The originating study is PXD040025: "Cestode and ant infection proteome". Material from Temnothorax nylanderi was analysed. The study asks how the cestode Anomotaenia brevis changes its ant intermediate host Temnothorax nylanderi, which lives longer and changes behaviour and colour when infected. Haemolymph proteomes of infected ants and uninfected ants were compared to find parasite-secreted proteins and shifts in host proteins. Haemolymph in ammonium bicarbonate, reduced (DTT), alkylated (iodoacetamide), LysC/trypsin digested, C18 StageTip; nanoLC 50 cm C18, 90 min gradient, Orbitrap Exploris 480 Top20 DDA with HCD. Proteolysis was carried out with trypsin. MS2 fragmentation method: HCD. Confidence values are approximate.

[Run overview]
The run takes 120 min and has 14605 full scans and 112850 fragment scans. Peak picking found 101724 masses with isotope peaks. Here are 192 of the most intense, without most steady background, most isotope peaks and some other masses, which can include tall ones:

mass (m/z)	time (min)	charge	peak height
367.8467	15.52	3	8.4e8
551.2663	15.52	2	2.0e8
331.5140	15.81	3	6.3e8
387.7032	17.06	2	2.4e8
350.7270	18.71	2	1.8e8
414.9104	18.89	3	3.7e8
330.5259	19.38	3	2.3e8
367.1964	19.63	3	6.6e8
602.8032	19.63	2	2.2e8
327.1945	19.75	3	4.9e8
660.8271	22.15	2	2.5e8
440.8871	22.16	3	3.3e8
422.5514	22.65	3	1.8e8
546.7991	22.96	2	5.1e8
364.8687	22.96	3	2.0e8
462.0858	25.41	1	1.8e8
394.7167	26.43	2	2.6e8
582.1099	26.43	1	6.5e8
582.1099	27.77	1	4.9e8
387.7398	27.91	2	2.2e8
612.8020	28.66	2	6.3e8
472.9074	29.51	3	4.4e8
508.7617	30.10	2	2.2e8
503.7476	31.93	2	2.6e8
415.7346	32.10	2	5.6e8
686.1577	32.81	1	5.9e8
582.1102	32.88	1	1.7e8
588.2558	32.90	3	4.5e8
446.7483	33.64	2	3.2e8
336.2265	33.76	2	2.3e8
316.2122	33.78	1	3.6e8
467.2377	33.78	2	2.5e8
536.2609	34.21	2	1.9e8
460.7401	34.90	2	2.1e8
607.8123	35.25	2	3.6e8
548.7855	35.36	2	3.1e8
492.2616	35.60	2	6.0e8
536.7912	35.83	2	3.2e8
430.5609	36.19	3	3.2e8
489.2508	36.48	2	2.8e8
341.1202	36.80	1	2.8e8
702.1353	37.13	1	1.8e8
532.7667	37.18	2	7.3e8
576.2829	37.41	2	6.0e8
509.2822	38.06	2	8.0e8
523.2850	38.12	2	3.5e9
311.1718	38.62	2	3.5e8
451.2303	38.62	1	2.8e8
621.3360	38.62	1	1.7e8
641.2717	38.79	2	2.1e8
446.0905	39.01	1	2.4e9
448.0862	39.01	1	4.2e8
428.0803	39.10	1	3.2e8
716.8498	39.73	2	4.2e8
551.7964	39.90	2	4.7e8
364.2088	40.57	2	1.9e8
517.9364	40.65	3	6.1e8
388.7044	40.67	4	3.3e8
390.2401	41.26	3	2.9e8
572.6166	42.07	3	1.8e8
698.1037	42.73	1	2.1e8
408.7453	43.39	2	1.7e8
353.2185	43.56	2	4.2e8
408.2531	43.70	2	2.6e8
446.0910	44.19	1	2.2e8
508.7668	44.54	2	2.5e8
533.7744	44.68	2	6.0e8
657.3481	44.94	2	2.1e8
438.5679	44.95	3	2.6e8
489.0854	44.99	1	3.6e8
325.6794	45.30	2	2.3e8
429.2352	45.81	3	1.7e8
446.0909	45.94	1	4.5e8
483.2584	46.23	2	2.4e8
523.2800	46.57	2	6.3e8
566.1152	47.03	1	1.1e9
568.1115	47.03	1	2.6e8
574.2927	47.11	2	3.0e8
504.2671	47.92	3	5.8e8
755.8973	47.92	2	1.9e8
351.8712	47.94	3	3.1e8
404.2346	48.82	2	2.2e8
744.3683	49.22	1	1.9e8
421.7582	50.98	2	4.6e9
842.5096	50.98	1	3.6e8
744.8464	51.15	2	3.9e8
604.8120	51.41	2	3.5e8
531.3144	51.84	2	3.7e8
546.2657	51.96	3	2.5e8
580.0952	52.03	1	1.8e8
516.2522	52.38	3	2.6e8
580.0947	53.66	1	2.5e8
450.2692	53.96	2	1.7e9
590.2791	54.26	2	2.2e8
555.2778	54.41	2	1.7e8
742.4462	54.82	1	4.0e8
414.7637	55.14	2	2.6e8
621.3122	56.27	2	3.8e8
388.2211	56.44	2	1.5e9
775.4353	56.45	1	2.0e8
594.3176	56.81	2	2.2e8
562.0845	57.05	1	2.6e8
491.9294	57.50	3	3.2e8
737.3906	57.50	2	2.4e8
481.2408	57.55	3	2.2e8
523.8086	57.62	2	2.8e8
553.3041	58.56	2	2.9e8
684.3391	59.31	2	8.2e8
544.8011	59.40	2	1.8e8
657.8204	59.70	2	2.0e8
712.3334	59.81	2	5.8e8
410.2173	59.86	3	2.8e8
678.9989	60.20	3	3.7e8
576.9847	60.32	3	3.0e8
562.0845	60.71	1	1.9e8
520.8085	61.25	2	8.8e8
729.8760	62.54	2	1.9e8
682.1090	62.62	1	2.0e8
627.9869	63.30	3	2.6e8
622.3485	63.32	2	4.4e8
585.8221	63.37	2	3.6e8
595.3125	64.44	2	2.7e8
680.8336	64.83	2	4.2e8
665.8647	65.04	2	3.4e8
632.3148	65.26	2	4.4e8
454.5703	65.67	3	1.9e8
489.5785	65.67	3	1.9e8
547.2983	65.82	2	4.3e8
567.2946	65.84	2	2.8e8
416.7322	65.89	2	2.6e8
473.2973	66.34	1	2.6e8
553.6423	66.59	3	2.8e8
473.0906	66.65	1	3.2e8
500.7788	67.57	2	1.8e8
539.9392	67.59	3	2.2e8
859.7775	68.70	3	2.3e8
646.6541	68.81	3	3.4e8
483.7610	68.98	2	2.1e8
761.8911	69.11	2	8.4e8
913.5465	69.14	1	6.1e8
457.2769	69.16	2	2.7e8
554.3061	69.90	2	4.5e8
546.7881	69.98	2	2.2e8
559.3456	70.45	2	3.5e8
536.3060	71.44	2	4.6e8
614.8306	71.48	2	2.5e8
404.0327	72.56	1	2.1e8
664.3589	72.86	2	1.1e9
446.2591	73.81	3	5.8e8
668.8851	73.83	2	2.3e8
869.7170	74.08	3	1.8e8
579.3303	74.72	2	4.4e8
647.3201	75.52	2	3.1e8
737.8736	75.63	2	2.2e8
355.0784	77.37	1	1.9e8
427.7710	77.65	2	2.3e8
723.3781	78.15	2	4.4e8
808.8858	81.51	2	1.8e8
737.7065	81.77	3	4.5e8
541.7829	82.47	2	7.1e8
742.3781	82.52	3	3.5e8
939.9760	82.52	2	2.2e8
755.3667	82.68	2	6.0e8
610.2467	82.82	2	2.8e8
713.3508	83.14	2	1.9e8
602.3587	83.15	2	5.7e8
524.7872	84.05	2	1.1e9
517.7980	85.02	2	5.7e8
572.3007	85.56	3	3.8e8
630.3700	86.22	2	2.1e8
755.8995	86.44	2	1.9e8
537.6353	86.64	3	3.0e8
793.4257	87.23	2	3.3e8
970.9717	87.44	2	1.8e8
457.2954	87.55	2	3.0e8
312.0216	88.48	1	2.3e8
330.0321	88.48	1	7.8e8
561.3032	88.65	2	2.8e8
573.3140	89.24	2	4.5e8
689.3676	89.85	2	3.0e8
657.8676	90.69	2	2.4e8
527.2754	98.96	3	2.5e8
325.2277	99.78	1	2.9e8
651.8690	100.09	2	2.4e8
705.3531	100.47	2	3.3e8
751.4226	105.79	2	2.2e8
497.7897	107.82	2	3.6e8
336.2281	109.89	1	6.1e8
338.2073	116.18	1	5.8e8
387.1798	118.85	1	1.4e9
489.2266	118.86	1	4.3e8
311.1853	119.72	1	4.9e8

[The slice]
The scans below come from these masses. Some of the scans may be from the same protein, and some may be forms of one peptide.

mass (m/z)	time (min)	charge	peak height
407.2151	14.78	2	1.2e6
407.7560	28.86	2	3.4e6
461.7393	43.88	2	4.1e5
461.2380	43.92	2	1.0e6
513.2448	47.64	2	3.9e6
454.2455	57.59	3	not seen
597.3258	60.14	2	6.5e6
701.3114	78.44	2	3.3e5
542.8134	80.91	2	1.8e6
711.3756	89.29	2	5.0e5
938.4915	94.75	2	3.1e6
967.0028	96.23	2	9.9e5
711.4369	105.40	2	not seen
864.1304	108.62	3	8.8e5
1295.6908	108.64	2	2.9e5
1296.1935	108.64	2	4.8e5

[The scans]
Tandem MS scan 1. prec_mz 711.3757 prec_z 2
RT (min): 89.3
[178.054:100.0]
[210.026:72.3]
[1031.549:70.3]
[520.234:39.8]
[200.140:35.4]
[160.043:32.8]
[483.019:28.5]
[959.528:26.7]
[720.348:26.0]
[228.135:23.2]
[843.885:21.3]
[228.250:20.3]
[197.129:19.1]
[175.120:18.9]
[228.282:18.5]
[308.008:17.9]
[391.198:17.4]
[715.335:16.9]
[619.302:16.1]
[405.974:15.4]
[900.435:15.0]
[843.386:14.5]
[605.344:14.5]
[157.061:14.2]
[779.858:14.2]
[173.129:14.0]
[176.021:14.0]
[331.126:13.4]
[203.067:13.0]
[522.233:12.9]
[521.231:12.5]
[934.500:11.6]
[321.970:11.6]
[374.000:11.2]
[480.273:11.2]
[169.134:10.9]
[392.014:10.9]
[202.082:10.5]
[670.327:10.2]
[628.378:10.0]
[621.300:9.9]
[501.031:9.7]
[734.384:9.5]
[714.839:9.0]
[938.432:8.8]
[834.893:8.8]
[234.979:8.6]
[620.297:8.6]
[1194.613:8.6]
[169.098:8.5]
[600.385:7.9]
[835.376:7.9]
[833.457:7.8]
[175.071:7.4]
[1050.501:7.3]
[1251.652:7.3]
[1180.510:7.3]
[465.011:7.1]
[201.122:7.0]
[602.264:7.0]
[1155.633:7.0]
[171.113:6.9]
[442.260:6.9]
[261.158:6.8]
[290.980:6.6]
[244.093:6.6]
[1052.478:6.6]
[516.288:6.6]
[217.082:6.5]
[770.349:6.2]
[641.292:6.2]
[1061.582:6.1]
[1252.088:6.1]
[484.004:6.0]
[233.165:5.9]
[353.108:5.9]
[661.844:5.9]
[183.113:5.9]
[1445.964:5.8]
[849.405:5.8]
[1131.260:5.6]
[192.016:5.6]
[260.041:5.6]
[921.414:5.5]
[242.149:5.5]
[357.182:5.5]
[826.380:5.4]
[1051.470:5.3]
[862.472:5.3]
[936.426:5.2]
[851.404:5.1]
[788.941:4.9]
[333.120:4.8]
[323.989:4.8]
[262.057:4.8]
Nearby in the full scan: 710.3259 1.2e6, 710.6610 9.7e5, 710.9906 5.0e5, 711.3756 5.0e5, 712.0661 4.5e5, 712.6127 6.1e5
Proposed peptide: NLYPTVEFPVSR
Conf.: firm, 99%
Next best: n/a
Peak labels: y1 175.12, a2 200.14, b2 228.14, b3 391.20, y9(2+) 516.29, y5 605.34, y6 734.38, y7 833.46, y8 934.50, y9 1031.55, y10 1194.61

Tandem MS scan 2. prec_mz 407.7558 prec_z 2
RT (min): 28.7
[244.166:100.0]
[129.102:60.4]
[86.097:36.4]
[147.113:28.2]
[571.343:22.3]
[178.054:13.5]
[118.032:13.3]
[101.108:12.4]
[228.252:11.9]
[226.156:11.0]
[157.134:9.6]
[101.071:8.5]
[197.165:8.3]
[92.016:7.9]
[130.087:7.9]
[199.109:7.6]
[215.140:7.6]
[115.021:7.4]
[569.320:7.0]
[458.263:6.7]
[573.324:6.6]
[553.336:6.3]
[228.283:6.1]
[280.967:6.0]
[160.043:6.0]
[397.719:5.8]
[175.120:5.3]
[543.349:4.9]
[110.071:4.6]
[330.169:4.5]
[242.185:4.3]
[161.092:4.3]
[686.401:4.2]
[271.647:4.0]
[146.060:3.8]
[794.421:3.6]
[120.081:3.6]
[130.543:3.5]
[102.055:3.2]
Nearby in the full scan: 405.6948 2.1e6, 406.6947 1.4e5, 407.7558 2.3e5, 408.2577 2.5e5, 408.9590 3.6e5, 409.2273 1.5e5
Proposed peptide: KLTIDPK
Conf.: tentative, 60%
Next best: n/a
Peak labels: Imm-L/I 86.10, a1 101.11, y1-18 129.10, y1-17 130.09, y1 147.11, internal LT 215.14, y2-18 226.16, b2 242.19, y2 244.17, a5 543.35, b5-18 553.34, b5 571.34, y5 573.32, y6 686.40

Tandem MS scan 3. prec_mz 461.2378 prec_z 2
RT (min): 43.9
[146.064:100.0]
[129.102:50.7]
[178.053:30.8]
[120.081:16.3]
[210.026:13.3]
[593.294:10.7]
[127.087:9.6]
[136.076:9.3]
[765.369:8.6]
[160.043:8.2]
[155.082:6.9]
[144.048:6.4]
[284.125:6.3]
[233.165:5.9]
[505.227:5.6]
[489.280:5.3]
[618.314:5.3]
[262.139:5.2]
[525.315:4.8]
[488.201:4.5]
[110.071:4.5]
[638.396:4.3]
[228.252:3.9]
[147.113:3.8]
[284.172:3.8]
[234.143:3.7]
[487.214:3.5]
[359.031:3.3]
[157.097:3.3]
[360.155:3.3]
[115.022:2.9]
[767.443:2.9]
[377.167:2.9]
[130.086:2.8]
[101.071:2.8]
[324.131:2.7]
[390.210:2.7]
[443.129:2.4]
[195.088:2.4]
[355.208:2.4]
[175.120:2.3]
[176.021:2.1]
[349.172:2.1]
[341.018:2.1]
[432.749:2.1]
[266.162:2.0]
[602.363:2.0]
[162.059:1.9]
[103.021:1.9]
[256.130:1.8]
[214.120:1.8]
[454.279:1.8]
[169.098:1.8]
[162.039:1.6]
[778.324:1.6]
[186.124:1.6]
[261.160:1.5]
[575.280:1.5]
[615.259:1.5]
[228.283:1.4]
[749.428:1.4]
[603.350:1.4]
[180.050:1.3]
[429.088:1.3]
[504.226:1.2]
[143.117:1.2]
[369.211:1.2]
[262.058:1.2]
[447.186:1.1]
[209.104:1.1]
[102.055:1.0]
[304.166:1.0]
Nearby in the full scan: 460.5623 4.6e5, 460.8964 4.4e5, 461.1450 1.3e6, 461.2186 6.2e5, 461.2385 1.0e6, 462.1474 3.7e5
Proposed peptide: GVFIQDDK
Conf.: firm, 99%
Next best: n/a
Peak labels: Imm-Q 101.07, Imm-F 120.08, a2 129.10, y1-17 130.09, y1 147.11, b2 157.10, y2 262.14, b3 304.17, y3 377.17, y4-18 487.21, y4-17 488.20, y4 505.23, y5 618.31

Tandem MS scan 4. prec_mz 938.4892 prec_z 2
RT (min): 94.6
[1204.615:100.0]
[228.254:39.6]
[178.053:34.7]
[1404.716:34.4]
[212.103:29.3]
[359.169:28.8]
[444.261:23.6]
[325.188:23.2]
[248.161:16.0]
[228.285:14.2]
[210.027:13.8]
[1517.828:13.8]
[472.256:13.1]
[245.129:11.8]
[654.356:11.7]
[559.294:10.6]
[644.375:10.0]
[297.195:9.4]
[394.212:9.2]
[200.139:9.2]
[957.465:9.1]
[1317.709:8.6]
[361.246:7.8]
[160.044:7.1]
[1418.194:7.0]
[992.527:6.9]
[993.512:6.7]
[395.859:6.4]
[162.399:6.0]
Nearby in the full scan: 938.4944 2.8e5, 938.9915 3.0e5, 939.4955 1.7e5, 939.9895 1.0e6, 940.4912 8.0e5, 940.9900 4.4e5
Proposed peptide: FPNISLPDNVSTTEITK
Conf.: good, 95%
Next best: n/a
Peak labels: internal PN 212.10, b2 245.13, y2 248.16, internal PNI 325.19, b3 359.17, y3 361.25, a4 444.26, b4 472.26, b5 559.29, b6-18 654.36, y9 992.53, y11 1204.62, y12 1317.71, y13 1404.72, y14 1517.83

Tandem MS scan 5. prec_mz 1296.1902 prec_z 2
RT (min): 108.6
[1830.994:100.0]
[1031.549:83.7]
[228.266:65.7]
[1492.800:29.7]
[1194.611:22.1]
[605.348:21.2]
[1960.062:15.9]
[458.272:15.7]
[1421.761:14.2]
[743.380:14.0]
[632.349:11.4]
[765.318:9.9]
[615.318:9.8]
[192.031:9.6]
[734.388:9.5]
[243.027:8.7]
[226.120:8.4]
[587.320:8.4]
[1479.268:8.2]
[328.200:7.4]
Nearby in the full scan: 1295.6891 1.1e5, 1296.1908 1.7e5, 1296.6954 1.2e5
Proposed peptide: LYNAGLQPQIANLYPTVEFPVSR as its M+1 isotope
Conf.: good, 90%
Next best: n/a
Peak labels: internal QP 226.12, y4 458.27, y5 605.35, b6-17 615.32, b6 632.35, y6 734.39, b7-17 743.38, y9 1031.55, y10 1194.61, y12 1421.76, y13 1492.80, y16 1830.99

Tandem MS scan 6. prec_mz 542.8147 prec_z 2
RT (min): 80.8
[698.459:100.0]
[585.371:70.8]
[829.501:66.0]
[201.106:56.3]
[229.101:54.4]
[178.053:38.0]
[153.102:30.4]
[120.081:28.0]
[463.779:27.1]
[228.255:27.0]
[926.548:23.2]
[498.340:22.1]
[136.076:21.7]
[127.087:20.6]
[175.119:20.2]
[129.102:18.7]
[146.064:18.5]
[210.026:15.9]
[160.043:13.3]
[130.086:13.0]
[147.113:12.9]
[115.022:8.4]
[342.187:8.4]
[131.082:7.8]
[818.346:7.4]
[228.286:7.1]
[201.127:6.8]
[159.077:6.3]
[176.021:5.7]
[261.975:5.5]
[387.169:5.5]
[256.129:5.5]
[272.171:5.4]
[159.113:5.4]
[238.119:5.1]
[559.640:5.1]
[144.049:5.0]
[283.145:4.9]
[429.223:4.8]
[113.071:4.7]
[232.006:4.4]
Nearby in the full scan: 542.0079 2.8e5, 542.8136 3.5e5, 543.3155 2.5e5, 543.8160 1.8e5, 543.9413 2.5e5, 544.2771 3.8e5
Proposed peptide: GTPMISPLIR
Conf.: firm, 99%
Next best: n/a
Peak labels: a2 131.08, b2 159.08, y1 175.12, internal PM-28 201.11, internal PM 229.10, b3-18 238.12, b3 256.13, internal PMI 342.19, b4 387.17, y8(2+) 463.78, y4 498.34, y5 585.37, y6 698.46, y7 829.50, y8 926.55

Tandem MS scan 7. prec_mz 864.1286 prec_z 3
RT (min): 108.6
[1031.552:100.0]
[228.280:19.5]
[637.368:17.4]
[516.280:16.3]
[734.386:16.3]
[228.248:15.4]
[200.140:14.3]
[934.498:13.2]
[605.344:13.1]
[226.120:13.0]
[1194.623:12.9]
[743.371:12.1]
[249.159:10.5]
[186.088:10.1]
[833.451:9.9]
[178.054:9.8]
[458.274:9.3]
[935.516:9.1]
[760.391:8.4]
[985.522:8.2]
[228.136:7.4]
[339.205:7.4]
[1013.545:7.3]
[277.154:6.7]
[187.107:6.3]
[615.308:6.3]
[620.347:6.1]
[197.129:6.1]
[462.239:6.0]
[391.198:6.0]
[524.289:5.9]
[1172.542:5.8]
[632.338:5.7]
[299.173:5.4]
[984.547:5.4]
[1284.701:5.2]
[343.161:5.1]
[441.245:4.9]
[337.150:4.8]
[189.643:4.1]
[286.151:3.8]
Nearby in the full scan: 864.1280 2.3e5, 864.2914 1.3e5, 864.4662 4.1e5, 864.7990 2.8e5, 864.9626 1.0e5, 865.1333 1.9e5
Against scan 1, the neutral mass is about 1168.63 Da heavier. The peaks in common include that scan's y5, y6, y7, y8, y9, y9(2+) and y10.
Proposed peptide: LYNAGLQPQIANLYPTVEFPVSR
Conf.: firm, 99%
Next best: n/a
Peak labels: internal NA 186.09, internal VS 187.11, internal PV 197.13, internal NL-28 200.14, internal QP 226.12, internal NL 228.14, a2 249.16, b2 277.15, internal GLQ 299.17, internal LQP 339.21, b3 391.20, y4-17 441.25, y4 458.27, b4 462.24, y9(2+) 516.28, y5 605.34, b6-17 615.31, b6 632.34, internal PQIANL 637.37, y6 734.39, b7-17 743.37, b7 760.39, y7 833.45, y8 934.50, b9 985.52, y9-18 1013.55, y9 1031.55, y10 1194.62

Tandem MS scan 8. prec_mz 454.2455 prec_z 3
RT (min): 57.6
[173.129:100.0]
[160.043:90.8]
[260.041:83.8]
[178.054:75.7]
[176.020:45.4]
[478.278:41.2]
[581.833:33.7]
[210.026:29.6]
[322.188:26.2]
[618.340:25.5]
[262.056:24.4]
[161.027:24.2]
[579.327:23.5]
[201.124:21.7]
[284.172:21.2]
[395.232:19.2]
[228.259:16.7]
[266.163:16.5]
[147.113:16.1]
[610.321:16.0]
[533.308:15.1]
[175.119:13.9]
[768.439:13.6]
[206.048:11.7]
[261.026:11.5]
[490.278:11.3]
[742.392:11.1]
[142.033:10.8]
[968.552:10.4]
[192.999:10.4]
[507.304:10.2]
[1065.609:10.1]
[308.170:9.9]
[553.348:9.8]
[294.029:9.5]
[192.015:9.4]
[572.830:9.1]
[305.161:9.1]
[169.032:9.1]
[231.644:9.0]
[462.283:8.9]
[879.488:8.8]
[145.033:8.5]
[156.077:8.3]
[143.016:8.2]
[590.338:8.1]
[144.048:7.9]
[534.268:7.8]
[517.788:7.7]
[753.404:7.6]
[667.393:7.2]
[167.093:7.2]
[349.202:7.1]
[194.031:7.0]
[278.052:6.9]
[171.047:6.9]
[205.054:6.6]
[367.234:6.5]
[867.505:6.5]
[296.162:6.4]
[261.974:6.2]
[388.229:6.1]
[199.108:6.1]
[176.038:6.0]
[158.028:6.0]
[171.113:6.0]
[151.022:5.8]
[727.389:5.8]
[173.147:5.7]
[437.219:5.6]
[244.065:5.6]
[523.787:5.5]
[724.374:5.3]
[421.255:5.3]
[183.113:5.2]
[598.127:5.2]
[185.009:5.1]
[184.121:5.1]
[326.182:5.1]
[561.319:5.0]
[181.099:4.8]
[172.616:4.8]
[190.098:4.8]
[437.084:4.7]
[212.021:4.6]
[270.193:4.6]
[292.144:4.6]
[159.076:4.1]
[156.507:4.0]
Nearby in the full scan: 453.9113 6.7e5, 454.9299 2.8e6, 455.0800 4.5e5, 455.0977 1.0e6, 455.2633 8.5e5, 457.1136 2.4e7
Proposed peptide: LRGYQYTGVFR as its M+1 isotope
Conf.: good, 90%
Next best: n/a
Peak labels: y1 175.12, b2 270.19, y2-17 305.16, y2 322.19, y3 421.26, a4 462.28, y4 478.28, b4 490.28, y5-18 561.32, y5 579.33, a5 590.34, b5 618.34, y6-18 724.37, y6 742.39

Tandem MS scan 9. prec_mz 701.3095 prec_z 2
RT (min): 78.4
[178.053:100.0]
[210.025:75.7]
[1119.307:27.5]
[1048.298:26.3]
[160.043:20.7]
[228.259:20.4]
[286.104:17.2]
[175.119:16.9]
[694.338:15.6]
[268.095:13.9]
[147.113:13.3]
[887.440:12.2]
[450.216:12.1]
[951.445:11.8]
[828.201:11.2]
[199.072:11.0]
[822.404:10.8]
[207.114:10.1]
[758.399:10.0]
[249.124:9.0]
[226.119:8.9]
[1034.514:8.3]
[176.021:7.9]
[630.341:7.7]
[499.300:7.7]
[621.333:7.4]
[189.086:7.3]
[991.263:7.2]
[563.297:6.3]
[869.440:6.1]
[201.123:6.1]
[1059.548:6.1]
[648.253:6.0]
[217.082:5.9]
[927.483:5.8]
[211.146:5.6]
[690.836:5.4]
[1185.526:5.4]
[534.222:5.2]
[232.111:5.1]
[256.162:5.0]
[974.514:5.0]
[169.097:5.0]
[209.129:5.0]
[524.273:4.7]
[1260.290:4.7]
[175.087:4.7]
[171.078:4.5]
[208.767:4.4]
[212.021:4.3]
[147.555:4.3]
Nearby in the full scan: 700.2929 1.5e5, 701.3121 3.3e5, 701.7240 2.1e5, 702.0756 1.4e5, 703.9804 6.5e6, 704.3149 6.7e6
Proposed peptide: DTSFEQMIM[Oxidation]QR
Conf.: firm, 98%
Next best: n/a
Peak labels: y1 175.12, a2 189.09, b2-18 199.07, b2 217.08, b3-18 286.10, y3 450.22, y4-64 499.30, y4 563.30, y5-64 630.34, y5 694.34, y6-64 758.40, y6 822.40, y7-64 887.44, y7 951.45, y8-64 1034.51, y9 1185.53

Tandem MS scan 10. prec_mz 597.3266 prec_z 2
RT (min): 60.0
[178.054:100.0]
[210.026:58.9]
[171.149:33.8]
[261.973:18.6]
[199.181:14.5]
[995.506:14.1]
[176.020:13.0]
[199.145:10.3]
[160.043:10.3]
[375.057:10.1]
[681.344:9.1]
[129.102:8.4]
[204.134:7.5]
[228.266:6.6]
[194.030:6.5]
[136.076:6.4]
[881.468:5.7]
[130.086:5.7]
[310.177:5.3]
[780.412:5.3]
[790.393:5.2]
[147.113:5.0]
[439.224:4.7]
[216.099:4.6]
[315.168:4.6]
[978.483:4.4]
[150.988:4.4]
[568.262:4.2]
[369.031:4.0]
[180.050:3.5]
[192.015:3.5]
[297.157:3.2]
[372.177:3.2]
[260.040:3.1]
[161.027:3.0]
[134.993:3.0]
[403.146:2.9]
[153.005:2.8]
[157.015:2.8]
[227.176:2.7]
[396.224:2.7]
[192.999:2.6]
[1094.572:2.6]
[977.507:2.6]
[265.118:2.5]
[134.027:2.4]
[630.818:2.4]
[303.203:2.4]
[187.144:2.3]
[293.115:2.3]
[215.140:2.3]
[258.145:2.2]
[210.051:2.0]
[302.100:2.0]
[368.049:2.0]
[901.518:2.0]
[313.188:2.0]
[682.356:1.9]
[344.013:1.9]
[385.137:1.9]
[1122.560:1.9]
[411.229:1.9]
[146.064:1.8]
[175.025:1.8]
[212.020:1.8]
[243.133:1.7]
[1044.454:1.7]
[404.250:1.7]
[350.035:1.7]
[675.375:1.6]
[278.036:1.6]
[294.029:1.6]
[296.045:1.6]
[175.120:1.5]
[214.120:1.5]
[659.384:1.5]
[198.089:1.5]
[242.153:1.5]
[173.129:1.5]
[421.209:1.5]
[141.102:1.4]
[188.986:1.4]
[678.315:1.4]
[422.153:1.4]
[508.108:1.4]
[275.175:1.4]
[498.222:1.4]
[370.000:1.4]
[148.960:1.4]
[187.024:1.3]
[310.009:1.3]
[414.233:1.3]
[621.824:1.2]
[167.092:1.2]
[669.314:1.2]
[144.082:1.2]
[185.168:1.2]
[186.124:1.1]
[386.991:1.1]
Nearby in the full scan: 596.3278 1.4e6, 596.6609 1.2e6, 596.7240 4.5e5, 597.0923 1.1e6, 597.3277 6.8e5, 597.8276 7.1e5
Proposed peptide: VVNTVLEEYK
Conf.: firm, 99%
Next best: n/a
Peak labels: y1-18 129.10, y1-17 130.09, Imm-Y 136.08, y1 147.11, a2 171.15, b2 199.15, internal VNT-18 297.16, y2 310.18, b3 313.19, internal VNT 315.17, internal LEE 372.18, b4-18 396.22, b4 414.23, y3-18 421.21, y3 439.22, y4 568.26, y5 681.34, y6 780.41, y7 881.47, y8-18 977.51, y8-17 978.48, y8 995.51, y9 1094.57

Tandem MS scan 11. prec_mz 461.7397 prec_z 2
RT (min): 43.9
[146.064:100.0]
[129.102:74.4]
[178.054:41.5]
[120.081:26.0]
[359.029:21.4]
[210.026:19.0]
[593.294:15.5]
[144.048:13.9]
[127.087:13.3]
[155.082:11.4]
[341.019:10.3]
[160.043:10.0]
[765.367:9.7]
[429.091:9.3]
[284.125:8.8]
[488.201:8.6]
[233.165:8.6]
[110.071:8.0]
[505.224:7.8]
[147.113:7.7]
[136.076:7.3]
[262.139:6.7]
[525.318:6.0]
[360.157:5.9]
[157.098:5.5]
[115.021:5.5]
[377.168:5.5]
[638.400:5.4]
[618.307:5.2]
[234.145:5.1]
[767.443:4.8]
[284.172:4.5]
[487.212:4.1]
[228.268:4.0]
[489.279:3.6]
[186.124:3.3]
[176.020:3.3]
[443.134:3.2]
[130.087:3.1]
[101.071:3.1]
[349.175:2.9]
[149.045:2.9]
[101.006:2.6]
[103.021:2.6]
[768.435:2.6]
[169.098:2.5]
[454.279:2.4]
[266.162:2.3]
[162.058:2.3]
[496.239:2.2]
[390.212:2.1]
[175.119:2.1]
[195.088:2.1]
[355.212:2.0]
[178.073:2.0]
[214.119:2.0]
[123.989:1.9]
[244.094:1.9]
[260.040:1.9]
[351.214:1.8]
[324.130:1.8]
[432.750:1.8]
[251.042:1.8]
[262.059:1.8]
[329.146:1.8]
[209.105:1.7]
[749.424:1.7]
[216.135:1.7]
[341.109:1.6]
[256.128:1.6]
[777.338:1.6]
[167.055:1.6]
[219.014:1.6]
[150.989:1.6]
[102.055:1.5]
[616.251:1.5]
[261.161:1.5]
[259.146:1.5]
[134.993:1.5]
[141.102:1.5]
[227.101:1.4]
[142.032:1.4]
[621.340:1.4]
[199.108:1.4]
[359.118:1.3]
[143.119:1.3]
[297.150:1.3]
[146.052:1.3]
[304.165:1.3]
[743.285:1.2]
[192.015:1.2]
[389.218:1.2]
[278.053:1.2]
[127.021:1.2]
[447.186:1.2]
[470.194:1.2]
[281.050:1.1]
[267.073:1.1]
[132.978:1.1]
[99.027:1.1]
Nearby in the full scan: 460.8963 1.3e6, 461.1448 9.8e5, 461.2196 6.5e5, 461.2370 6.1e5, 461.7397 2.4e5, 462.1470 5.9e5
Proposed peptide: GVFIQDDK as its M+1 isotope
Conf.: good, 90%
Next best: n/a
Peak labels: Imm-Q 101.07, Imm-F 120.08, a2 129.10, y1-17 130.09, y1 147.11, b2 157.10, y2 262.14, b3 304.17, internal QDD 359.12, y3 377.17, internal FIQ 389.22, y4-18 487.21, y4-17 488.20, y4 505.22, y5 618.31, y6 765.37

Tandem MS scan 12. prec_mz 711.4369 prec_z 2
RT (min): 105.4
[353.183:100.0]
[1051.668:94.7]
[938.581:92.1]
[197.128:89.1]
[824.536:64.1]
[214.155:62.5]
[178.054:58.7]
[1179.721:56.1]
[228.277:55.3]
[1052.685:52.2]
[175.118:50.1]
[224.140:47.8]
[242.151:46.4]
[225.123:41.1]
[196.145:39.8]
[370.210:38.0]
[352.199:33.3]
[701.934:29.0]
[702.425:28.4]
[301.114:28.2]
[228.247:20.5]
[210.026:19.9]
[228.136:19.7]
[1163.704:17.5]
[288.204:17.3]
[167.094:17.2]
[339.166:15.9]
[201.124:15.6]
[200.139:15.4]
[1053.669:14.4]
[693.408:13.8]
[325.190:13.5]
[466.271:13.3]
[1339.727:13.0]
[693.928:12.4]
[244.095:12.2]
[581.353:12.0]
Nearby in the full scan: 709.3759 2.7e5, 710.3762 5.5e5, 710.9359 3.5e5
Proposed peptide: QLQLNLPINVLR as its M+1 isotope
Conf.: firm, 99%
Next best: n/a
Peak labels: y1 175.12, internal LN-28 200.14, a2 214.16, b2-18 224.14, b2-17 225.12, internal LN 228.14, b2 242.15, y2 288.20, internal NLP 325.19, b3-18 352.20, b3-17 353.18, b3 370.21, b4-17 466.27, precursor-18(2+) 701.93, precursor-17(2+) 702.43, y7 824.54, y8 938.58, y9 1051.67, y10 1179.72

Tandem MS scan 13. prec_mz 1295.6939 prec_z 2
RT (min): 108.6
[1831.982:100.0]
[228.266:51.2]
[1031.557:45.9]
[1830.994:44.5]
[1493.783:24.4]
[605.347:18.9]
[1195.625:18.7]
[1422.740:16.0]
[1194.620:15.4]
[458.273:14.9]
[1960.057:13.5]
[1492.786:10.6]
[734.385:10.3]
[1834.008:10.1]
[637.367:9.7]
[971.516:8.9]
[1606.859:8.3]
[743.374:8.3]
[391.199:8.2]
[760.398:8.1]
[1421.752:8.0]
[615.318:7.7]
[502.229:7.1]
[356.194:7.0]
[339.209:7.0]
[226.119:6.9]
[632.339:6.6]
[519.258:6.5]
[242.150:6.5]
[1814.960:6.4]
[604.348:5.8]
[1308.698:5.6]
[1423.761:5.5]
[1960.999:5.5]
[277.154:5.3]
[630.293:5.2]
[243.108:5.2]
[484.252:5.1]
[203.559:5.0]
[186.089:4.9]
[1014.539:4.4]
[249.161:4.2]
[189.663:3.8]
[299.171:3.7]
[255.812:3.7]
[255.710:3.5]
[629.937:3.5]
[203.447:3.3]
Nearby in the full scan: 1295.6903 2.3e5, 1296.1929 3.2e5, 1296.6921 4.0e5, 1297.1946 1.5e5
Same neutral mass as scan 7, at another charge and at about the same time. Recurring here: that scan's b3, b6, b7, y4, y5, y6, y9 and y10.
Proposed peptide: LYNAGLQPQIANLYPTVEFPVSR
Conf.: firm, 99%
Next best: n/a
Peak labels: internal NA 186.09, internal QP 226.12, internal LQ 242.15, internal NAG 243.11, a2 249.16, b2 277.15, internal GLQ 299.17, internal NAGL 356.19, b3 391.20, y4 458.27, b5-17 502.23, b5 519.26, a6 604.35, y5 605.35, b6-17 615.32, b6 632.34, internal PQIANL 637.37, y6 734.39, b7-17 743.37, b7 760.40, y17-17(2+) 971.52, y9-17 1014.54, y9 1031.56, y10 1194.62, y10 M+1 1195.63, y12 1421.75, y13 1492.79, y16 1830.99

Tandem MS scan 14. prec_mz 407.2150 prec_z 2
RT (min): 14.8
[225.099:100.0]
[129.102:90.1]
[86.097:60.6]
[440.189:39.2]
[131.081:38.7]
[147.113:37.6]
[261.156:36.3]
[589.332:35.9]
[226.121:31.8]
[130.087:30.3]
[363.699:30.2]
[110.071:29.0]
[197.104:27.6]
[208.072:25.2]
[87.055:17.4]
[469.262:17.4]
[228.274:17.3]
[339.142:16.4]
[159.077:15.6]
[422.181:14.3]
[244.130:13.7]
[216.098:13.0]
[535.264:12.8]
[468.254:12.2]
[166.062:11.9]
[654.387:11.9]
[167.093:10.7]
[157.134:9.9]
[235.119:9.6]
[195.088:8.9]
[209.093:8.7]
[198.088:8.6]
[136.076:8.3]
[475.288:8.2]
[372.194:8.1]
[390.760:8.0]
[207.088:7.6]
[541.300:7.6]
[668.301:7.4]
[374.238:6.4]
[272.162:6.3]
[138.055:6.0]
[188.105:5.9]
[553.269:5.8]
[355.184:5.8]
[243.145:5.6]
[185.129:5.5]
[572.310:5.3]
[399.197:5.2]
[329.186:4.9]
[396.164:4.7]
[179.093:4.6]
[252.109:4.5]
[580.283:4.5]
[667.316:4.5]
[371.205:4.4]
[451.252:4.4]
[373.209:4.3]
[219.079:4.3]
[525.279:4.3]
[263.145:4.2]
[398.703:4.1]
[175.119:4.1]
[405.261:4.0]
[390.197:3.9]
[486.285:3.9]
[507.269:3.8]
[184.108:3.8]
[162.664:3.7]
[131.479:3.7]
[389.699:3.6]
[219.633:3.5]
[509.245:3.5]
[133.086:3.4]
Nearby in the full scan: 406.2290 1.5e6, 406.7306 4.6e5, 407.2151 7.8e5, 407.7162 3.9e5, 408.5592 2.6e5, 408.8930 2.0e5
Proposed peptide: SHNTINK
Conf.: firm, 99%
Next best: n/a
Peak labels: Imm-L/I 86.10, Imm-N 87.06, Imm-H 110.07, y1-18 129.10, y1-17 130.09, y1 147.11, internal NT-28 188.11, a2 197.10, internal NT-18 198.09, b2-18 207.09, internal NT 216.10, b2 225.10, y2-18 243.15, y2-17 244.13, internal HN 252.11, y2 261.16, b3 339.14, y6-17(2+) 355.18, y6(2+) 363.70, y3 374.24, precursor-17(2+) 398.70, b4-18 422.18, b4 440.19, y4 475.29, a5 525.28, b5-18 535.26, b5 553.27, y5-17 572.31, y5 589.33, b6 667.32

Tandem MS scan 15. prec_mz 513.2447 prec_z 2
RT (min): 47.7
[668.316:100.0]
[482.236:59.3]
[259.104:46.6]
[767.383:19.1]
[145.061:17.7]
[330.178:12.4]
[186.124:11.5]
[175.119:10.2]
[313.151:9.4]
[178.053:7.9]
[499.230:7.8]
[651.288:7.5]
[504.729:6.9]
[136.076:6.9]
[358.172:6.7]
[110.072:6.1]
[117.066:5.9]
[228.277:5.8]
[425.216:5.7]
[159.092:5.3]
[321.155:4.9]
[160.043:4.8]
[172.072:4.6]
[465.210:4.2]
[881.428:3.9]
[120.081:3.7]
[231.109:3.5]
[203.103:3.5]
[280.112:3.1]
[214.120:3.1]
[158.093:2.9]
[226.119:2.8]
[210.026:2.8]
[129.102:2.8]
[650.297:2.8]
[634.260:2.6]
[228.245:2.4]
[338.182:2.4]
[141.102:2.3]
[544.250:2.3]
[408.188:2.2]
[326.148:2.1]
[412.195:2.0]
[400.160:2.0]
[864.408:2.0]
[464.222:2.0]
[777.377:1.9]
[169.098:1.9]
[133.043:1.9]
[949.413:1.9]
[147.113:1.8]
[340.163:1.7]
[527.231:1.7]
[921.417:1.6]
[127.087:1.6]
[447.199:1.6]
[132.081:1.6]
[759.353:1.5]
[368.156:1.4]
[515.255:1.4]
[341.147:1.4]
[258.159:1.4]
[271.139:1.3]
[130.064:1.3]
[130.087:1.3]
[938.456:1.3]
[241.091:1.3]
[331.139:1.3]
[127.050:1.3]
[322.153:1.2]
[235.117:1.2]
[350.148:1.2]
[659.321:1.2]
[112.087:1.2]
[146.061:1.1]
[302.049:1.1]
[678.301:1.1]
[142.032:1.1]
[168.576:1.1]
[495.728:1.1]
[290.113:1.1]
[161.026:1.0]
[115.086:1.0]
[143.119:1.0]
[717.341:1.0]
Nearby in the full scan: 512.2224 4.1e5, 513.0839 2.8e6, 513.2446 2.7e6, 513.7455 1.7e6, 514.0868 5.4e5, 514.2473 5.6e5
Proposed peptide: SGNVWGSYR
Conf.: firm, 99%
Next best: n/a
Peak labels: Imm-R-17 112.09, a2 117.07, b2-18 127.05, Imm-Y 136.08, b2 145.06, y1-17 158.09, Imm-W 159.09, internal GN 172.07, y1 175.12, internal NV-28 186.12, internal NV 214.12, a3 231.11, b3-18 241.09, b3 259.10, internal GNV 271.14, y2-17 321.16, y5-17(2+) 326.15, a4 330.18, internal WGS 331.14, y2 338.18, b4-18 340.16, b4-17 341.15, b4 358.17, y3-17 408.19, y3 425.22, y4-18 464.22, y4-17 465.21, y4 482.24, precursor-17(2+) 504.73, b5-17 527.23, b5 544.25, y5-17 651.29, y5 668.32, y6 767.38, y7-17 864.41, y7 881.43, y8-17 921.42, y8 938.46

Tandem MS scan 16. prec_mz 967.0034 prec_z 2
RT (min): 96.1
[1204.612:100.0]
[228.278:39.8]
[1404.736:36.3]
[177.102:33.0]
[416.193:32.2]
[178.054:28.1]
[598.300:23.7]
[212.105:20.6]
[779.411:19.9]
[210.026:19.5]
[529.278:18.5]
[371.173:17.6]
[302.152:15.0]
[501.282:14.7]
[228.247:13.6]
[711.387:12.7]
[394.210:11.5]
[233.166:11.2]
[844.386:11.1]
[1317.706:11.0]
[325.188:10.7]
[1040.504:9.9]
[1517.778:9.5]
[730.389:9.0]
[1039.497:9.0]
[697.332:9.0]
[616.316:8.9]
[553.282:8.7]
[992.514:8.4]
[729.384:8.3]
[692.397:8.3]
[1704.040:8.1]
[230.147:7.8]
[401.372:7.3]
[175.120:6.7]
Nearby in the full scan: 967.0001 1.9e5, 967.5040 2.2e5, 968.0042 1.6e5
Proposed peptide: [Carbamidomethyl]-FPNISLPDNVSTTEITK
Conf.: speculative, 35%
Next best: n/a
Peak labels: a1 177.10, internal PN 212.11, y2-18 230.15, b2 302.15, internal PNI 325.19, b3 416.19, a4 501.28, b4 529.28, b5-18 598.30, b5 616.32, b6-18 711.39, b6 729.38, y7 779.41, y9 992.51, y11 1204.61, y12 1317.71, y13 1404.74, y14 1517.78

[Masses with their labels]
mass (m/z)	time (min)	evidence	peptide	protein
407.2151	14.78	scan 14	SHNTINK	Fatty acid synthase (A0A4S2KL25)
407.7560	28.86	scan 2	KLTIDPK (uncertain)	Fatty acid synthase (A0A4S2KL25), if the peptide is right
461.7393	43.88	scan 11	GVFIQDDK as its M+1 isotope	Fatty acid synthase (A0A4S2KL25)
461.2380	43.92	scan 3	GVFIQDDK	Fatty acid synthase (A0A4S2KL25)
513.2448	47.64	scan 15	SGNVWGSYR	Fatty acid synthase (A0A4S2KL25)
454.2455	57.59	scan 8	LRGYQYTGVFR as its M+1 isotope	Fatty acid synthase (A0A4S2KL25)
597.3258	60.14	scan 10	VVNTVLEEYK	Fatty acid synthase (A0A4S2KL25)
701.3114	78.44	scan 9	DTSFEQMIM[Oxidation]QR	Fatty acid synthase (A0A4S2KL25)
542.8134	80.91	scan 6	GTPMISPLIR	Fatty acid synthase (A0A4S2KL25)
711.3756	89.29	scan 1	NLYPTVEFPVSR	Fatty acid synthase (A0A4S2KL25)
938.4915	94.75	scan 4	FPNISLPDNVSTTEITK	Fatty acid synthase (A0A4S2KL25) (or a close relative)
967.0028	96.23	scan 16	[Carbamidomethyl]-FPNISLPDNVSTTEITK (only a guess)	Fatty acid synthase (A0A4S2KL25) (or a close relative), if the peptide is right
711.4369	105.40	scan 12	QLQLNLPINVLR as its M+1 isotope	Fatty acid synthase (A0A4S2KL25)
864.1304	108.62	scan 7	LYNAGLQPQIANLYPTVEFPVSR	Fatty acid synthase (A0A4S2KL25)
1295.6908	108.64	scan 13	LYNAGLQPQIANLYPTVEFPVSR	Fatty acid synthase (A0A4S2KL25)
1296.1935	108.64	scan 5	LYNAGLQPQIANLYPTVEFPVSR as its M+1 isotope	Fatty acid synthase (A0A4S2KL25)

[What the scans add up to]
- Scans 1, 3, 4, 5, 6, 7, 8, 9, 10, 11, 12, 13, 14 and 15: 11 peptides of Fatty acid synthase (DBV15_06603, A0A4S2KL25, Temnothorax longispinosus). These scans cover residues 447-453, 730-762, 919-929, 1031-1040, 1117-1133, 1278-1285, 1299-1319 and 1525-1535 of its 4386 residues. 1 of the peptides could also come from a close relative. Scans 2 and 16 may belong here too.